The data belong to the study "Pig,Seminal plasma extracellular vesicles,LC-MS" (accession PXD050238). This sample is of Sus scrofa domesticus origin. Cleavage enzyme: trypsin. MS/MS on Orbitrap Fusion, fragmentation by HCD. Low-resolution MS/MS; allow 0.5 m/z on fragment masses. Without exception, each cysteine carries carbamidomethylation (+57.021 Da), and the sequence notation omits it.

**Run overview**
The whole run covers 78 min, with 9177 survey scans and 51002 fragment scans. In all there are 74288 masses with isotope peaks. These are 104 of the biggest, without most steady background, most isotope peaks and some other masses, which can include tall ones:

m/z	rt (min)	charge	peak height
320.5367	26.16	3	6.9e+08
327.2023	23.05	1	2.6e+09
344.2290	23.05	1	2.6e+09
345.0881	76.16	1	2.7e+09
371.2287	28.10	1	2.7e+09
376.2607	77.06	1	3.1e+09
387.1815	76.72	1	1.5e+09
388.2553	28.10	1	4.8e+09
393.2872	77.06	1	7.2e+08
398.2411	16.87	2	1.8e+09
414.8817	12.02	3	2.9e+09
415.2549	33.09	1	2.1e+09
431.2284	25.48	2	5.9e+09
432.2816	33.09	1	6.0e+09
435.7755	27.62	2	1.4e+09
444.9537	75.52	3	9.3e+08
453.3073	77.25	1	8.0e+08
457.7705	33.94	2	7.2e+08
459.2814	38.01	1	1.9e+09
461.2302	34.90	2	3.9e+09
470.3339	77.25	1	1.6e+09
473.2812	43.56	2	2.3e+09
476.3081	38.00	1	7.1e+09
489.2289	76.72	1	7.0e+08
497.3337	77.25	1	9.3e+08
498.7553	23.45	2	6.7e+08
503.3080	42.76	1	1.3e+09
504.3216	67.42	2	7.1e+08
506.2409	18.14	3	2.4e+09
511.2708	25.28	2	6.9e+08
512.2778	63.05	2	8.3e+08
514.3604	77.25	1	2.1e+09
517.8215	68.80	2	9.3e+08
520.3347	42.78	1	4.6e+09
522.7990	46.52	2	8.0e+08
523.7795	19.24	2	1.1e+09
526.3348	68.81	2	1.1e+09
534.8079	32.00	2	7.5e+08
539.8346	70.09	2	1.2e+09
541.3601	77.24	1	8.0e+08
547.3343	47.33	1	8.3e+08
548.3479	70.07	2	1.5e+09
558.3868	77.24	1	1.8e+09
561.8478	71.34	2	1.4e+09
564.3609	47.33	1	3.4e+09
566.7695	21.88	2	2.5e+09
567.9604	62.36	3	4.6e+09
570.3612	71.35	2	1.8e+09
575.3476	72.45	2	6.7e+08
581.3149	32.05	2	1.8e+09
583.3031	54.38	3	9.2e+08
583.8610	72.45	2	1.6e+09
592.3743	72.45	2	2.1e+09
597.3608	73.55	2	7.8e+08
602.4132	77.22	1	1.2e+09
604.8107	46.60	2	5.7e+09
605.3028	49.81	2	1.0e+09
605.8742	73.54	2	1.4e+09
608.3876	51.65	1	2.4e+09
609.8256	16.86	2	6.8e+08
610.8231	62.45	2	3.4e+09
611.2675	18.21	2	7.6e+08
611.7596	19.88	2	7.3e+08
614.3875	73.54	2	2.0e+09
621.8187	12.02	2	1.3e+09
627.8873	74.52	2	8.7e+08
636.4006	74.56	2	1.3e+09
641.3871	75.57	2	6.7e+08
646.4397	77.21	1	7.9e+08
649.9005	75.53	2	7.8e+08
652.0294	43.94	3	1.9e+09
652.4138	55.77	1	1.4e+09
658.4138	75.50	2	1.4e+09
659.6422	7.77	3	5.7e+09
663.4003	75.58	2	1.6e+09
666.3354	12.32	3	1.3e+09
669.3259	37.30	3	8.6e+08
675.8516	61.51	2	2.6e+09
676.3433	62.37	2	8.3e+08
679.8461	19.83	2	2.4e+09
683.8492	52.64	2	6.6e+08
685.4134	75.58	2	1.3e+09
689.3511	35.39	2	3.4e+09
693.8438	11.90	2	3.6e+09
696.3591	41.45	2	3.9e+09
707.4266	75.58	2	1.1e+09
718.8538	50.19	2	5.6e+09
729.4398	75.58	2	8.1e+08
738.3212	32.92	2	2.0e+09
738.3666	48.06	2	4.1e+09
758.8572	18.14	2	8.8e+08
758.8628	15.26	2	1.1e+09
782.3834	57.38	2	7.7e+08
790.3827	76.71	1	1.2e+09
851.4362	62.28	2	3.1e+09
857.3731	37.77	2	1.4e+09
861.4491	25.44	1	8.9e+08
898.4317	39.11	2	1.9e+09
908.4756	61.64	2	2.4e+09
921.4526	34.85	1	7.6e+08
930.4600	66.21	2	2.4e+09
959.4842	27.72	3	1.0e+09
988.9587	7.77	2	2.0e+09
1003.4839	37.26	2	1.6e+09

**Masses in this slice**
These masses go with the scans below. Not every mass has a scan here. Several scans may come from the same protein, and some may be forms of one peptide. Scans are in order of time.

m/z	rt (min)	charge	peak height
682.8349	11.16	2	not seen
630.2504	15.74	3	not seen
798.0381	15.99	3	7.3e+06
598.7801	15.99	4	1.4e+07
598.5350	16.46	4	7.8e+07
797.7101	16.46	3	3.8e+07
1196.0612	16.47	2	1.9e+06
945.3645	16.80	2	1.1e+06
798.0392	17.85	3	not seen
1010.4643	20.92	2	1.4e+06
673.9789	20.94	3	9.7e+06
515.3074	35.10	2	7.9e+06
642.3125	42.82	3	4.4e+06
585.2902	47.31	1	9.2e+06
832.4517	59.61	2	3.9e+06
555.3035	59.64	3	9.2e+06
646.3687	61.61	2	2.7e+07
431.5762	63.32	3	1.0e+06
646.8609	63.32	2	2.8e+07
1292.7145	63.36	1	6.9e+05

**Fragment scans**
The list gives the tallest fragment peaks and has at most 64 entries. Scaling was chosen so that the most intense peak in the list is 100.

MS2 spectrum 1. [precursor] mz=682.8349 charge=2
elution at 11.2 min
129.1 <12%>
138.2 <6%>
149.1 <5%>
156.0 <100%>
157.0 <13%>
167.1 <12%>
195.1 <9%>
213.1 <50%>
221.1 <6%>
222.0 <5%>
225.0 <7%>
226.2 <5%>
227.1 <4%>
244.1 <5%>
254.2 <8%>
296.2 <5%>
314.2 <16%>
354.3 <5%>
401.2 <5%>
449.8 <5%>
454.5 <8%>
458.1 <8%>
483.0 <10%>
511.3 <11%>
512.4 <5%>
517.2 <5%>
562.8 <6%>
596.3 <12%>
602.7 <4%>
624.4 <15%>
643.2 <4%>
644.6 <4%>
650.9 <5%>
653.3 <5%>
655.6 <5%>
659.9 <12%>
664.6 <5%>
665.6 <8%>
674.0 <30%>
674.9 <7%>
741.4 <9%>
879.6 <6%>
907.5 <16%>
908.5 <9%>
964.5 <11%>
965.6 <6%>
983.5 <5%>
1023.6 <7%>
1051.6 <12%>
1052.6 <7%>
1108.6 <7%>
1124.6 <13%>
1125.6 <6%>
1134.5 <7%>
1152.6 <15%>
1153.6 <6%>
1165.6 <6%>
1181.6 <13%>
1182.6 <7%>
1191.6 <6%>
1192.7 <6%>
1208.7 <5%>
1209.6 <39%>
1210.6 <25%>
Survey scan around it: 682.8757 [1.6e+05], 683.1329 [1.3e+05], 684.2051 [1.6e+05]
Assigned peaks: 129.1 -> a1, 138.2 -> y1-H2O, 156.0 -> y1, 195.1 -> y2-H2O, 213.1 -> y2, 254.2 -> b2, 296.2 -> y3-H2O, 314.2 -> y3, 354.3 -> a4, 401.2 -> y4, 458.1 -> y5, 483.0 -> b10^2, 511.3 -> b5, 624.4 -> b6, 674.0 -> precursor-H2O^2, 741.4 -> y8, 907.5 -> b9, 908.5 -> b9+i, 964.5 -> b10, 965.6 -> b10+i, 983.5 -> y10, 1023.6 -> a11, 1051.6 -> b11, 1052.6 -> b11+i, 1124.6 -> a12, 1134.5 -> b12-H2O, 1152.6 -> b12, 1153.6 -> b12+i, 1181.6 -> a13, 1191.6 -> b13-H2O, 1192.7 -> b13-NH3, 1208.7 -> y13, 1209.6 -> b13, 1210.6 -> b13+i
Likeliest peptide: RPGAELGPEGSTGH, firm, 99%
Protein: Fibronectin (FN1, A0A8D0W5Z3)

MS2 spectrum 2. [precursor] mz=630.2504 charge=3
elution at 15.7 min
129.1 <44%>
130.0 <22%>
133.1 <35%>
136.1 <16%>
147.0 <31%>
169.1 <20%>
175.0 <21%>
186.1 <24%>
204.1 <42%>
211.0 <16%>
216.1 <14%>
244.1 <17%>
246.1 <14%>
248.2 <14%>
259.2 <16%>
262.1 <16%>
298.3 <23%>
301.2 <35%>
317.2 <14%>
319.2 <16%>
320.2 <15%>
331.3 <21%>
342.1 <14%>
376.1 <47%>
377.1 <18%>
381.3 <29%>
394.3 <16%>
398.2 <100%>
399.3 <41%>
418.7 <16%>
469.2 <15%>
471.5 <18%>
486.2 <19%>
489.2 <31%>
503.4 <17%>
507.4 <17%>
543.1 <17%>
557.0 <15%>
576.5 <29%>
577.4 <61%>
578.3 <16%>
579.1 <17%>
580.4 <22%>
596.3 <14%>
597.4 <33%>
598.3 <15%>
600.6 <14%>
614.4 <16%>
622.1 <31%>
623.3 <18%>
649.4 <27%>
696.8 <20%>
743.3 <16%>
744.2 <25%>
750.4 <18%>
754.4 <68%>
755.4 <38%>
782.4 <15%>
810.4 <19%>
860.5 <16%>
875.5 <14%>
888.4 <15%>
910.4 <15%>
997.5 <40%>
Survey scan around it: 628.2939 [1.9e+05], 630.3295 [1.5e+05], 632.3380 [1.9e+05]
Assigned peaks: 129.1 -> y1-H2O, 147.0 -> y1, 169.1 -> b2-NH3, 186.1 -> b2, 204.1 -> y2, 301.2 -> y3-H2O, 319.2 -> y3, 376.1 -> y4, 469.2 -> b5-NH3, 486.2 -> b5, 489.2 -> y5, 596.3 -> b6-H2O, 614.4 -> b6, 649.4 -> y6, 743.3 -> b7-H2O, 744.2 -> b7-NH3, 750.4 -> y7, 910.4 -> y8, 997.5 -> y9
Likeliest peptide: QGENGQM[Oxidation]MSCTCLGN[Deamidated]GK, good, 90% / QGENGQMM[Oxidation]SCTCLGN[Deamidated]GK, speculative, 5%
The site of the modification is ambiguous.
Protein: Fibronectin (FN1, A0A8D0W5Z3)

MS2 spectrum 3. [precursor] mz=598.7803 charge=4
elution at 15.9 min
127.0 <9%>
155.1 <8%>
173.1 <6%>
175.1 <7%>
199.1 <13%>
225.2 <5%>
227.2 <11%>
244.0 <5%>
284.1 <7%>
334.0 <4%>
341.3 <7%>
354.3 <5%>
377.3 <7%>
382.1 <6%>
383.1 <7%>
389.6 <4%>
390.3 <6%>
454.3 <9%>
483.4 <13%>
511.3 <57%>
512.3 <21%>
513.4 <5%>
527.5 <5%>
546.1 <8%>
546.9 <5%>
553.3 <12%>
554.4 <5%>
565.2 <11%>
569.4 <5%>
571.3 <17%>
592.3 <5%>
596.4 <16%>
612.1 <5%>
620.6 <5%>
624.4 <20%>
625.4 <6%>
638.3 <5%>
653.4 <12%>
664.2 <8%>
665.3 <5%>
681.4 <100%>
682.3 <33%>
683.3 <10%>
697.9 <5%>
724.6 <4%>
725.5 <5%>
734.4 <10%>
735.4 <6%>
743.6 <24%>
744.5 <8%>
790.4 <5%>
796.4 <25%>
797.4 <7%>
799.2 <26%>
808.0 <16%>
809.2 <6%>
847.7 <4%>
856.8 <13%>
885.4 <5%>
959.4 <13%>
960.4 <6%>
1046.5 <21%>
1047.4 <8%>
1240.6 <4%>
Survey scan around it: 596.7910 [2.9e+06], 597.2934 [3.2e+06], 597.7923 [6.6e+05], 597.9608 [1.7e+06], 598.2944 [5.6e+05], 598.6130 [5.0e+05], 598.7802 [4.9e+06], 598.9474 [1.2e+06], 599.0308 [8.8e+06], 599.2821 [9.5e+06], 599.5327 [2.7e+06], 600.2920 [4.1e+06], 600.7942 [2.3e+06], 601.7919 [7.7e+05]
Against scan 1, this peptide measures about 1027.44 Da heavier. Shared peaks include that scan's b5 and b6. Shifted by that mass: that scan's y2 to 1240.6 (y10 here).
Assigned peaks: 175.1 -> y1, 341.3 -> b7^2, 382.1 -> b4, 390.3 -> y3, 454.3 -> b9^2, 511.3 -> b5, 512.3 -> b5+i, 553.3 -> y4, 554.4 -> y4+i, 571.3 -> y15^3 or b17^3, 592.3 -> y9^2, 596.4 -> b13-H2O^2 or a6, 624.4 -> b6, 625.4 -> b6+i, 653.4 -> a7, 681.4 -> b7, 682.3 -> y5, 683.3 -> y5+i, 743.6 -> y13^2, 796.4 -> y6, 797.4 -> y6+i, 808.0 -> y14^2, 856.8 -> y15^2, 959.4 -> y7, 960.4 -> y7+i, 1046.5 -> y8, 1047.4 -> y8+i, 1240.6 -> y10
Likeliest peptide: RPGAELGPEGSTGHSYNQ[Deamidated]YSQR, fair, 80% / RPGAELGPEGSTGHSYNQYSQ[Deamidated]R, speculative, 5% / RPGAELGPEGSTGHSYN[Deamidated]QYSQR, speculative, 5%
The site of the modification is ambiguous.
Protein: Fibronectin (FN1, A0A8D0W5Z3)

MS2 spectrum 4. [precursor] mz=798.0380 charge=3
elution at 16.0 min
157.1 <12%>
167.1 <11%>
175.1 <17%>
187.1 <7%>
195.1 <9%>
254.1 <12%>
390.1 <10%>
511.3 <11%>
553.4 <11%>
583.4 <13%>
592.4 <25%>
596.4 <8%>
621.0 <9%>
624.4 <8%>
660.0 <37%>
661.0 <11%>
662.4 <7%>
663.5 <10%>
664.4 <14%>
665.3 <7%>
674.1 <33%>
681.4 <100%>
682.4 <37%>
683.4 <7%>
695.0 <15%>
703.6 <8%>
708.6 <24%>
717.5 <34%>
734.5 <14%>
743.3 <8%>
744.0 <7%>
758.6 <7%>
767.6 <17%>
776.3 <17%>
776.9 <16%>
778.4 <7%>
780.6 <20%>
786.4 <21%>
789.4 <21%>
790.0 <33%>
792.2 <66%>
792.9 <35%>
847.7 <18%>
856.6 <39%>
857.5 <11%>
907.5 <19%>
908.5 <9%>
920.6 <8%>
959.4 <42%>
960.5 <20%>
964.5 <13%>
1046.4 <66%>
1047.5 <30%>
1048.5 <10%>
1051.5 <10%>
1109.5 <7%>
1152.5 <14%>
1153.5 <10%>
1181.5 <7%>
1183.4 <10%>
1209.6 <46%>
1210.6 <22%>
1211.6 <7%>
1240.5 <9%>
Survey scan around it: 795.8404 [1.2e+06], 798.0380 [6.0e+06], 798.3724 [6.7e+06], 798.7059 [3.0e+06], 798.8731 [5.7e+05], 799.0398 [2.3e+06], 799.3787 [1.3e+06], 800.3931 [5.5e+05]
Relative to scan 1, the neutral mass is about 1027.44 Da heavier. The peaks in common include scan 1's b2, b5, b6, b9, b10, b11, b12 and b13. Moved by the same mass: scan 1's y1 to 1183.4 (y9 here), y2 to 1240.5 (y10 here).
Assigned peaks: 157.1 -> y1-H2O, 175.1 -> y1, 254.1 -> b2, 511.3 -> b5, 553.4 -> y4, 592.4 -> y9^2, 621.0 -> y10^2, 624.4 -> b6, 663.5 -> b7-H2O, 664.4 -> b7-NH3 or y5-H2O, 674.1 -> b14^2, 681.4 -> b7, 682.4 -> y5, 683.4 -> y5+i, 695.0 -> y19^3, 708.6 -> b15-H2O^2, 717.5 -> b15^2, 743.3 -> y13^2, 790.0 -> b16-H2O^2, 792.2 -> precursor-H2O^3, 856.6 -> y15^2, 907.5 -> b9, 908.5 -> b9+i, 920.6 -> b18^2, 959.4 -> y7, 960.5 -> y7+i, 964.5 -> b10, 1046.4 -> y8, 1047.5 -> y8+i, 1051.5 -> b11, 1152.5 -> b12, 1153.5 -> b12+i, 1183.4 -> y9, 1209.6 -> b13, 1210.6 -> b13+i, 1240.5 -> y10
Likeliest peptide: RPGAELGPEGSTGHSYNQ[Deamidated]YSQR, fair, 75% / RPGAELGPEGSTGHSYN[Deamidated]QYSQR, speculative, 15% / RPGAELGPEGSTGHSYNQYSQ[Deamidated]R, speculative, 5%
The site of the modification is ambiguous.
Protein: Fibronectin (FN1, A0A8D0W5Z3)

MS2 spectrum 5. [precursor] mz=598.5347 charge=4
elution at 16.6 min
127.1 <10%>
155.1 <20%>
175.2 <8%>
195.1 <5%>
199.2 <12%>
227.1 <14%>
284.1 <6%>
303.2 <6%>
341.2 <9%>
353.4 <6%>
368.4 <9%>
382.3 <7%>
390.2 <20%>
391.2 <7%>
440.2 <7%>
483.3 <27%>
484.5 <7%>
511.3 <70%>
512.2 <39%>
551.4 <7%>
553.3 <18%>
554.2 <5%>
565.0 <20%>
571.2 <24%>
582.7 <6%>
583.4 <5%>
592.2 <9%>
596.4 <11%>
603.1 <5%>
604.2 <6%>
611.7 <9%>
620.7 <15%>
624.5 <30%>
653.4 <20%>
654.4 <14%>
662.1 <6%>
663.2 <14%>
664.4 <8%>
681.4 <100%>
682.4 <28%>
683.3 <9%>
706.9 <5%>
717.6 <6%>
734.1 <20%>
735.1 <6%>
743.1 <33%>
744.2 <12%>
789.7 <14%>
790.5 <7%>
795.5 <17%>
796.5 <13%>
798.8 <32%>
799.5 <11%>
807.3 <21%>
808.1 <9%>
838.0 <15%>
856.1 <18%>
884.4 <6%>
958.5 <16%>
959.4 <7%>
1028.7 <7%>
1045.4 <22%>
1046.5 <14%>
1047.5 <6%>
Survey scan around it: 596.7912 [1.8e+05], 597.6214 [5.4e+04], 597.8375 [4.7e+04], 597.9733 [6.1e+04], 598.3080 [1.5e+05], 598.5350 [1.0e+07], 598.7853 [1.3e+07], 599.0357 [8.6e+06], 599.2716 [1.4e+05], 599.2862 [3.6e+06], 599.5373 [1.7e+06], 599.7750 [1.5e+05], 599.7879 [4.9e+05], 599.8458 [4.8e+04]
Assigned peaks: 175.2 -> y1, 303.2 -> y2, 341.2 -> b7^2 or y5^2, 382.3 -> b4, 390.2 -> y3, 511.3 -> b5, 553.3 -> y4, 554.2 -> y4+i, 571.2 -> y15^3 or b17^3, 596.4 -> b13-H2O^2 or a6, 620.7 -> y10^2, 624.5 -> b6, 653.4 -> a7, 681.4 -> y5 or b7, 717.6 -> b15^2, 743.1 -> y13^2, 795.5 -> y6, 798.8 -> b16^2, 807.3 -> y14^2, 856.1 -> y15^2 or b17^2, 884.4 -> y16^2, 958.5 -> y7, 959.4 -> y7+i, 1045.4 -> y8, 1046.5 -> y8+i
Likeliest peptide: RPGAELGPEGSTGHSYNQYSQR, firm, 99%
Protein: Fibronectin (FN1, A0A8D0W5Z3)

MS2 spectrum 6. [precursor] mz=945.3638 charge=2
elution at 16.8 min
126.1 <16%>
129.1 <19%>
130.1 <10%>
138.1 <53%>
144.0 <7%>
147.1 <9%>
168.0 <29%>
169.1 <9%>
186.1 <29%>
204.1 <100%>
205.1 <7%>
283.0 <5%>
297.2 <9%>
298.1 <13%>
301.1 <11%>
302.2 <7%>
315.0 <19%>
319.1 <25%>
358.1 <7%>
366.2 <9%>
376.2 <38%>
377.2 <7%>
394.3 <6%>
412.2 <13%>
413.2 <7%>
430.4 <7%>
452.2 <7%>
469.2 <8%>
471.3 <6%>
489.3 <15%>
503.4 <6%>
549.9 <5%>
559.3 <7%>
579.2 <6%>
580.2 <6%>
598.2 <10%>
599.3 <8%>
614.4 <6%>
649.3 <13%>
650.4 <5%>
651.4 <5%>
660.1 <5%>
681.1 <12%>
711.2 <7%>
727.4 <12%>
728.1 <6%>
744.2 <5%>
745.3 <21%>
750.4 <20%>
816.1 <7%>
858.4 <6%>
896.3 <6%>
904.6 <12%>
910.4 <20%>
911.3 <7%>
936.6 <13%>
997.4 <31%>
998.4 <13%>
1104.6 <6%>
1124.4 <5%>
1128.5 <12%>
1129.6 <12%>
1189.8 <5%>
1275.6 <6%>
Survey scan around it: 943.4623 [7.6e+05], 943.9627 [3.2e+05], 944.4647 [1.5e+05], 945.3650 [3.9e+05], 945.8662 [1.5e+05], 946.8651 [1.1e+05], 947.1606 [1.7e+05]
Against scan 2, the neutral mass is about 0.98 Da heavier. Recurring here: that scan's y2, y3, y4, y5, y6, y7, y8 and y9.
Assigned peaks: 129.1 -> y1-H2O, 147.1 -> y1, 168.0 -> b2-H2O, 186.1 -> b2, 204.1 -> y2, 297.2 -> b3-H2O, 298.1 -> b3-NH3, 301.1 -> y3-H2O, 319.1 -> y3, 358.1 -> y4-H2O, 376.2 -> y4, 377.2 -> y4+i, 412.2 -> b4-H2O, 469.2 -> b5-H2O, 471.3 -> y5-H2O, 489.3 -> y5, 598.2 -> b6-NH3, 649.3 -> y6, 650.4 -> y6+i, 744.2 -> b7-H2O, 745.3 -> b7-NH3, 750.4 -> y7, 910.4 -> y8, 911.3 -> y8+i, 936.6 -> precursor-H2O^2, 997.4 -> y9, 998.4 -> y9+i, 1128.5 -> y10, 1275.6 -> y11
Likeliest peptide: QGEN[Deamidated]GQM[Oxidation]MSCTCLGN[Deamidated]GK, firm, 99%
Protein: Fibronectin (FN1, A0A8D0W5Z3)

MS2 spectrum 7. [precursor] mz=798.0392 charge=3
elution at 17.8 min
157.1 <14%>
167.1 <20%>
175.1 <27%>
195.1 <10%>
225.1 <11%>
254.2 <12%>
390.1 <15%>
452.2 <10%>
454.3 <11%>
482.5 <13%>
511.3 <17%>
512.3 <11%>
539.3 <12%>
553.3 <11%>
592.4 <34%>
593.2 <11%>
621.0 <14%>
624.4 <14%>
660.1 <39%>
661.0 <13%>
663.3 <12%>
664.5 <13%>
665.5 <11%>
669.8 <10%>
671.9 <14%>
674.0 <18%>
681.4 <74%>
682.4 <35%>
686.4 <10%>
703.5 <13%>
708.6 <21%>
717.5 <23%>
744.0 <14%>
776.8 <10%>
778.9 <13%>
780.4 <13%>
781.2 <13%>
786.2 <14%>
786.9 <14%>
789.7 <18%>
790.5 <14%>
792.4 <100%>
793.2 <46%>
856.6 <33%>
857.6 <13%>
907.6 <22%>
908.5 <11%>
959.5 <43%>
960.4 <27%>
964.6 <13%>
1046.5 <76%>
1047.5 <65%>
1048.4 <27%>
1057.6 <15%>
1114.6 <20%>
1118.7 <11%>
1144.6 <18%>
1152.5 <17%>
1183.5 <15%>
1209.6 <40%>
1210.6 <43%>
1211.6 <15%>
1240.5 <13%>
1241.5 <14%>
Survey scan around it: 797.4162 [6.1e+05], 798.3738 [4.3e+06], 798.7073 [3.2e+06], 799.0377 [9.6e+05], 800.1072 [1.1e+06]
Compared with scan 5, this peptide measures about 0.99 Da heavier. Shared peaks include that scan's b5, b6, b15^2, y1, y4 and y10^2.
Assigned peaks: 157.1 -> y1-H2O, 175.1 -> y1, 254.2 -> b2, 390.1 -> y3 or b8^2, 454.3 -> b9^2, 511.3 -> b5, 553.3 -> y4, 592.4 -> y9^2, 621.0 -> y10^2, 624.4 -> b6, 663.3 -> b7-H2O, 674.0 -> b14^2, 681.4 -> b7, 708.6 -> b15-H2O^2, 717.5 -> b15^2, 792.4 -> precursor-H2O^3, 856.6 -> y15^2, 907.6 -> b9, 908.5 -> b9+i, 959.5 -> y7, 960.4 -> y7+i, 964.6 -> b10, 1046.5 -> y8, 1118.7 -> y21^2, 1152.5 -> b12, 1183.5 -> y9, 1209.6 -> b13, 1240.5 -> y10
Likeliest peptide: RPGAELGPEGSTGHSYNQ[Deamidated]YSQR, fair, 70% / RPGAELGPEGSTGHSYN[Deamidated]QYSQR, speculative, 20%
The site of the modification is ambiguous.
Protein: Fibronectin (FN1, A0A8D0W5Z3)

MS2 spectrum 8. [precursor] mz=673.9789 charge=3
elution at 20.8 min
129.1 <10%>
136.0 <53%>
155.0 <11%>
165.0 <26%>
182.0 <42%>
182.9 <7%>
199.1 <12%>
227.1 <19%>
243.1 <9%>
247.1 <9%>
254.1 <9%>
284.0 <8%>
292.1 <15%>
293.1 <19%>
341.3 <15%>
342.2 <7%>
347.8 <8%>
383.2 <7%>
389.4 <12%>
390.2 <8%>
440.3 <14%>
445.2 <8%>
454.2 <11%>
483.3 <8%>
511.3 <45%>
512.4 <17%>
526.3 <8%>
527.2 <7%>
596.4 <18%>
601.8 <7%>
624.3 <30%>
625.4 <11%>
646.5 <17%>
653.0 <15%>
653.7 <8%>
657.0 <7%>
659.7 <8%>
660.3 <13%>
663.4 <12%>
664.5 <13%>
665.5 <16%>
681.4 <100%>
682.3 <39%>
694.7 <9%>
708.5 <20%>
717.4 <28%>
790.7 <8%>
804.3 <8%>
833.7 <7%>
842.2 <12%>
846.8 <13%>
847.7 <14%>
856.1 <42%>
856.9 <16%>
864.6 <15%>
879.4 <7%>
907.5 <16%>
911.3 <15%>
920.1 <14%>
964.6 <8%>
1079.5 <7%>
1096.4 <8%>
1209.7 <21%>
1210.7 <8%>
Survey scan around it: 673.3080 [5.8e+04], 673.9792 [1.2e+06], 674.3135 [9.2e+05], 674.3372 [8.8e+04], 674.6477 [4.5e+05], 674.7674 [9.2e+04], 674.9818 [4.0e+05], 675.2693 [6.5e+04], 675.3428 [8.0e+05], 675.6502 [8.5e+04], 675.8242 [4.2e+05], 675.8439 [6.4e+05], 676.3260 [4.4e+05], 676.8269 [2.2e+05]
Compared with scan 5, the neutral mass is about 371.19 Da lighter. The peaks in common include scan 5's b5, b6 and b15^2. Shifted by that mass: scan 5's y4 to 182.0 (y1 here).
Assigned peaks: 129.1 -> a1, 136.0 -> Y immonium, 182.0 -> y1, 254.1 -> b2, 292.1 -> y2-H2O, 293.1 -> y2-NH3 or b3-H2O, 341.3 -> b7^2, 445.2 -> b9-H2O^2, 454.2 -> b9^2, 511.3 -> b5, 512.4 -> b5+i, 526.3 -> b11^2, 596.4 -> a6 or b13-H2O^2, 624.3 -> b6, 625.4 -> b6+i, 663.4 -> b7-H2O, 681.4 -> b7, 682.3 -> b7+i, 708.5 -> b15-H2O^2, 717.4 -> b15^2, 856.1 -> b17^2, 907.5 -> b9, 920.1 -> b18^2, 964.6 -> b10, 1096.4 -> y10-NH3, 1209.7 -> b13, 1210.7 -> b13+i
Likeliest peptide: RPGAELGPEGSTGHSYNQY, firm, 99%
Protein: Fibronectin (FN1, A0A8D0W5Z3)

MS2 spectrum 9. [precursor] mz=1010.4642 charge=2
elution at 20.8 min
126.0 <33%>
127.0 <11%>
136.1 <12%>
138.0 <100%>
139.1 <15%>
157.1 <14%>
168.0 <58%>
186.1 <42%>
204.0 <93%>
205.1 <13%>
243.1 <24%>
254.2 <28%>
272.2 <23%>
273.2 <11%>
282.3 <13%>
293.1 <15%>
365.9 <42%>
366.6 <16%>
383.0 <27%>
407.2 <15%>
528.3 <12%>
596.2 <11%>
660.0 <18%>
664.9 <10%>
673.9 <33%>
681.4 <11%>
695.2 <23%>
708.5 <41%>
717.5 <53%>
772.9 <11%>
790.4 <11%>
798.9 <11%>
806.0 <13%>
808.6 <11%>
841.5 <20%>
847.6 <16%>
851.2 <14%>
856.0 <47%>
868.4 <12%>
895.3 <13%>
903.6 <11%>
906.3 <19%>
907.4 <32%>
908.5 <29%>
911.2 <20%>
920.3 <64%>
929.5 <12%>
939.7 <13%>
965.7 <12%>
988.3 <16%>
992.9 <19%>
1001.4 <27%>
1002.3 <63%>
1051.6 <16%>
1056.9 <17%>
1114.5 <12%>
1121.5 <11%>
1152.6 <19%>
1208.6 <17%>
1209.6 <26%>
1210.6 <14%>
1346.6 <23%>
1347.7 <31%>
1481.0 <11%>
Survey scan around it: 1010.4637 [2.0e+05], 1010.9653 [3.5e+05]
Same neutral mass as scan 8, in a different charge state and at about the same time. Shared peaks include scan 8's b2, b7, b9, b13 and b15^2.
Assigned peaks: 136.1 -> Y immonium, 254.2 -> b2, 293.1 -> b3-H2O or y2-NH3, 407.2 -> y3-NH3, 673.9 -> b14^2 or y5, 681.4 -> b7, 717.5 -> b15^2, 798.9 -> b16^2, 851.2 -> y7-NH3, 868.4 -> y7, 907.4 -> b9, 1001.4 -> precursor-H2O^2, 1002.3 -> precursor-NH3^2, 1051.6 -> b11, 1152.6 -> b12, 1209.6 -> b13, 1210.6 -> b13+i, 1346.6 -> b14
Likeliest peptide: RPGAELGPEGSTGHSYNQY, firm, 99%
Protein: Fibronectin (FN1, A0A8D0W5Z3)

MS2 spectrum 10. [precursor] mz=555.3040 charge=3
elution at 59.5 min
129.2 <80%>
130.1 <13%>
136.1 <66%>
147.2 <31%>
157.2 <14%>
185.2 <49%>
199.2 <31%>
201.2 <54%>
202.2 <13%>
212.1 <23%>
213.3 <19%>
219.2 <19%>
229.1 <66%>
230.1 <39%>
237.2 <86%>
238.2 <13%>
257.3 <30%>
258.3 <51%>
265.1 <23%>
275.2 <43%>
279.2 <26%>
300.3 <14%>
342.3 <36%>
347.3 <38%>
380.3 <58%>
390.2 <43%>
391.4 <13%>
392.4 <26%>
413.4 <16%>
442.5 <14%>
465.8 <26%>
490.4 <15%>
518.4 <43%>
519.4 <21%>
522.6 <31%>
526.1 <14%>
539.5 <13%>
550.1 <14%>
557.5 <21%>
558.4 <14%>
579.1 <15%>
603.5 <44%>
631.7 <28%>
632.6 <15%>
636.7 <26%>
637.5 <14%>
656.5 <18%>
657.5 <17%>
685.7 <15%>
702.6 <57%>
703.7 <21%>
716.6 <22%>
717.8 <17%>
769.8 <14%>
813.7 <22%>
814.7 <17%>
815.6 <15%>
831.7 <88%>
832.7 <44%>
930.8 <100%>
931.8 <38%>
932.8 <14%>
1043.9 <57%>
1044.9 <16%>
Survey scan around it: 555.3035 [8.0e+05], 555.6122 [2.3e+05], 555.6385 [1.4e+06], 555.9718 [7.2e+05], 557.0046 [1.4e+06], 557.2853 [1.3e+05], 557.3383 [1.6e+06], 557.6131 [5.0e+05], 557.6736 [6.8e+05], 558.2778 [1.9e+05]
Assigned peaks: 129.2 -> b2, 136.1 -> Y immonium, 147.2 -> y1, 212.1 -> b3-H2O, 257.3 -> y2-H2O, 275.2 -> y2, 390.2 -> y3, 391.4 -> y3+i, 465.8 -> y8^2, 490.4 -> b5-H2O, 518.4 -> y4, 522.6 -> y9^2, 579.1 -> y10^2, 631.7 -> y5, 632.6 -> y5+i, 636.7 -> y11^2, 702.6 -> y6, 703.7 -> y6+i, 831.7 -> y7, 832.7 -> y7+i, 930.8 -> y8, 931.8 -> y8+i, 1043.9 -> y9, 1044.9 -> y9+i
Likeliest peptide: GATYN[Deamidated]IIVEALKDQK, good, 85%
Protein: Fibronectin (FN1, A0A8D0W5Z3)

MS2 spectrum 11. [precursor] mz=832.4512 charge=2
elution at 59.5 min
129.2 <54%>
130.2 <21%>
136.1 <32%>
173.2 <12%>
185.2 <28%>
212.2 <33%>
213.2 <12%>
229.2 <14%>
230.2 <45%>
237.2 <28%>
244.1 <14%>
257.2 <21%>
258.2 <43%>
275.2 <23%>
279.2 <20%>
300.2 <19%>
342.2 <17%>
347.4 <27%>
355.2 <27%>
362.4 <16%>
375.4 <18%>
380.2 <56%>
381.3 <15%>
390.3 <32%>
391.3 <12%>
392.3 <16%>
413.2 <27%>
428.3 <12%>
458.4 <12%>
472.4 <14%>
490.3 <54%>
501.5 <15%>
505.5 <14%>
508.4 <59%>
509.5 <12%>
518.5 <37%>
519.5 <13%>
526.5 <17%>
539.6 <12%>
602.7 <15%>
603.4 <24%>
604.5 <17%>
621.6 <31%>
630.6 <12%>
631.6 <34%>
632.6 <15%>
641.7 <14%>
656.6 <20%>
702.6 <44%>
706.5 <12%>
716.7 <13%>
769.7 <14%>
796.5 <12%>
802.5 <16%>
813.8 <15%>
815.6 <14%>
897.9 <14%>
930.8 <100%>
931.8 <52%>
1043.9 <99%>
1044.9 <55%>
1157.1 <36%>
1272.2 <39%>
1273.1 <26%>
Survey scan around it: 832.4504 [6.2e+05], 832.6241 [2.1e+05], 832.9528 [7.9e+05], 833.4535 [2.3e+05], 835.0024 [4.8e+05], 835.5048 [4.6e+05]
Same neutral mass as scan 10, in a different charge state and at about the same time. Recurring here: scan 10's b2, y2, y3, y4, y5, y6, y8 and y9.
Assigned peaks: 129.2 -> b2, 136.1 -> Y immonium, 230.2 -> b3, 275.2 -> y2, 375.4 -> b4-H2O, 390.3 -> y3, 490.3 -> b5-H2O, 501.5 -> y4-NH3, 508.4 -> b5, 509.5 -> b5+i, 518.5 -> y4, 519.5 -> y4+i, 603.4 -> b6-H2O, 621.6 -> b6, 631.6 -> y5, 632.6 -> y5+i, 702.6 -> y6, 716.7 -> b7-H2O, 815.6 -> b8-H2O, 930.8 -> y8, 931.8 -> y8+i, 1043.9 -> y9, 1044.9 -> y9+i, 1157.1 -> y10, 1272.2 -> y11, 1273.1 -> y11+i
Likeliest peptide: GATYN[Deamidated]IIVEALKDQK, firm, 99%
Protein: Fibronectin (FN1, A0A8D0W5Z3)

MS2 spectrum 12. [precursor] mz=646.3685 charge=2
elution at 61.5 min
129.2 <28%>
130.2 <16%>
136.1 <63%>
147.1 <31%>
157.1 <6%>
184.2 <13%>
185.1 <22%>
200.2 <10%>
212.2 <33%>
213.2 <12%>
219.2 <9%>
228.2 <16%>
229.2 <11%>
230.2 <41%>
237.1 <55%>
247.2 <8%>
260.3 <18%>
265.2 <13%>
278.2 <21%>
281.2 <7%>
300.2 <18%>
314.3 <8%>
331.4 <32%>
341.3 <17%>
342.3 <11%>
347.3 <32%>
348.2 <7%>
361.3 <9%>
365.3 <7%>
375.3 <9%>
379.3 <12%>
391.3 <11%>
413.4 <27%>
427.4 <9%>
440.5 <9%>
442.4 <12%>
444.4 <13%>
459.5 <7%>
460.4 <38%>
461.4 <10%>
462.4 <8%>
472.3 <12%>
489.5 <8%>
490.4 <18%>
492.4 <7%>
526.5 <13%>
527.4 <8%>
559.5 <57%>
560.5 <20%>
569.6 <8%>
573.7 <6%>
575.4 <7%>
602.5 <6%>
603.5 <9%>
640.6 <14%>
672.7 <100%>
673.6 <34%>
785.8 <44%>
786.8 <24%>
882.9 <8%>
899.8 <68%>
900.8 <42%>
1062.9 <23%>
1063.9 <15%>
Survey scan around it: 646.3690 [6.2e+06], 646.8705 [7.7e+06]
Relative to scan 11, this peptide measures about 372.17 Da lighter. Shared peaks include that scan's b2 and b3. Shifted by that mass: scan 11's y11 to 899.8 (y8 here).
Assigned peaks: 129.2 -> b2, 136.1 -> Y immonium, 147.1 -> y1, 212.2 -> b3-H2O, 230.2 -> b3, 260.3 -> y2, 314.3 -> y3-NH3, 331.4 -> y3, 365.3 -> a4, 375.3 -> b4-H2O, 442.4 -> y4-H2O, 460.4 -> y4, 461.4 -> y4+i, 489.5 -> b5-H2O, 490.4 -> b5-NH3, 559.5 -> y5, 560.5 -> y5+i, 602.5 -> b6-H2O, 603.5 -> b6-NH3, 672.7 -> y6, 673.6 -> y6+i, 785.8 -> y7, 786.8 -> y7+i, 882.9 -> y8-NH3, 899.8 -> y8, 900.8 -> y8+i, 1062.9 -> y9, 1063.9 -> y9+i
Likeliest peptide: GATYNIIVEALK, firm, 99%
Protein: Fibronectin (FN1, A0A8D0W5Z3)

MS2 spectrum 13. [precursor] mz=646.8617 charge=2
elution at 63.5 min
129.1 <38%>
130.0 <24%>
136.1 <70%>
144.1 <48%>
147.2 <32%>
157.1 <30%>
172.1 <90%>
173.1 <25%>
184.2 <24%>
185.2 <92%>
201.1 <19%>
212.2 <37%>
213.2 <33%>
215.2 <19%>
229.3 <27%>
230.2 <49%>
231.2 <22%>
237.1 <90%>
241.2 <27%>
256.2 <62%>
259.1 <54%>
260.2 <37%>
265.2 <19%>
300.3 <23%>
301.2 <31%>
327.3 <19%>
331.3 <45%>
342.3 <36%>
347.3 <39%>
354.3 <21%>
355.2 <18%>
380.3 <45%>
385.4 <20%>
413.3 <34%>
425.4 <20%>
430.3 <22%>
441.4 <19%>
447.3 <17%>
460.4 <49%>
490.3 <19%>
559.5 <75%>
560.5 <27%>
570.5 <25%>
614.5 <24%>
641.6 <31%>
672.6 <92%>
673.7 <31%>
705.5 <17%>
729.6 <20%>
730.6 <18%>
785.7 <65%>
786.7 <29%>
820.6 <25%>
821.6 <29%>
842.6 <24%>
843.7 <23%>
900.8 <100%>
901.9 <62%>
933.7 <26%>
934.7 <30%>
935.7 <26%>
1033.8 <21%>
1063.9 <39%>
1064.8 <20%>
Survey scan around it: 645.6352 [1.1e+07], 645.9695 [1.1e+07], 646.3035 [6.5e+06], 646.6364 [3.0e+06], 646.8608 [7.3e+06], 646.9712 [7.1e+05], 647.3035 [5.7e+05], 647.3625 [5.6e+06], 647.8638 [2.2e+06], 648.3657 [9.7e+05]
Compared with scan 12, this peptide measures about 0.99 Da heavier. The peaks in common include that scan's b2, b3, y1, y3, y4, y5, y6 and y7.
Assigned peaks: 129.1 -> b2, 136.1 -> Y immonium, 147.2 -> y1, 212.2 -> b3-H2O, 230.2 -> b3, 331.3 -> y3, 460.4 -> y4, 490.3 -> b5-H2O, 559.5 -> y5, 560.5 -> y5+i, 672.6 -> y6, 673.7 -> y6+i, 785.7 -> y7, 786.7 -> y7+i, 900.8 -> y8, 901.9 -> y8+i, 1033.8 -> b10, 1063.9 -> y9, 1064.8 -> y9+i
Likeliest peptide: GATYN[Deamidated]IIVEALK, good, 95%
Protein: Fibronectin (FN1, A0A8D0W5Z3)

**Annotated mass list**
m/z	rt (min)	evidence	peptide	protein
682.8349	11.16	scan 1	RPGAELGPEGSTGH	FN1
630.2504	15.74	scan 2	QGENGQM[Oxidation]MSCTCLGN[Deamidated]GK (site uncertain)	FN1
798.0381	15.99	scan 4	RPGAELGPEGSTGHSYNQ[Deamidated]YSQR (site uncertain)	FN1
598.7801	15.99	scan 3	RPGAELGPEGSTGHSYNQ[Deamidated]YSQR (site uncertain)	FN1
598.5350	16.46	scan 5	RPGAELGPEGSTGHSYNQYSQR	FN1
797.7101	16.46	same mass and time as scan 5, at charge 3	RPGAELGPEGSTGHSYNQYSQR	FN1
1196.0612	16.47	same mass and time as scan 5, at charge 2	RPGAELGPEGSTGHSYNQYSQR	FN1
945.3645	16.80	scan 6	QGEN[Deamidated]GQM[Oxidation]MSCTCLGN[Deamidated]GK	FN1
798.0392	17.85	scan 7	RPGAELGPEGSTGHSYNQ[Deamidated]YSQR (site uncertain)	FN1
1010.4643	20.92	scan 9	RPGAELGPEGSTGHSYNQY	FN1
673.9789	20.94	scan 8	RPGAELGPEGSTGHSYNQY	FN1
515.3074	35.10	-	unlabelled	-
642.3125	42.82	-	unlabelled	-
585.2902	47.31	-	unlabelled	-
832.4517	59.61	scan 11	GATYN[Deamidated]IIVEALKDQK	FN1
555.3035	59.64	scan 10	GATYN[Deamidated]IIVEALKDQK	FN1
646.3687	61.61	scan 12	GATYNIIVEALK	FN1
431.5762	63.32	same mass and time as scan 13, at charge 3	GATYN[Deamidated]IIVEALK	FN1
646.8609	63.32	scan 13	GATYN[Deamidated]IIVEALK	FN1
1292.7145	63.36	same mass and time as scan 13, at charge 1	GATYN[Deamidated]IIVEALK	FN1

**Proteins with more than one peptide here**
- Scans 1, 2, 3, 4, 5, 6, 7, 8, 9, 10, 11, 12 and 13: 6 peptides of Fibronectin (FN1, A0A8D0W5Z3). These scans cover residues 2149-2163, 2251-2267 and 2319-2340 of its 2370 residues.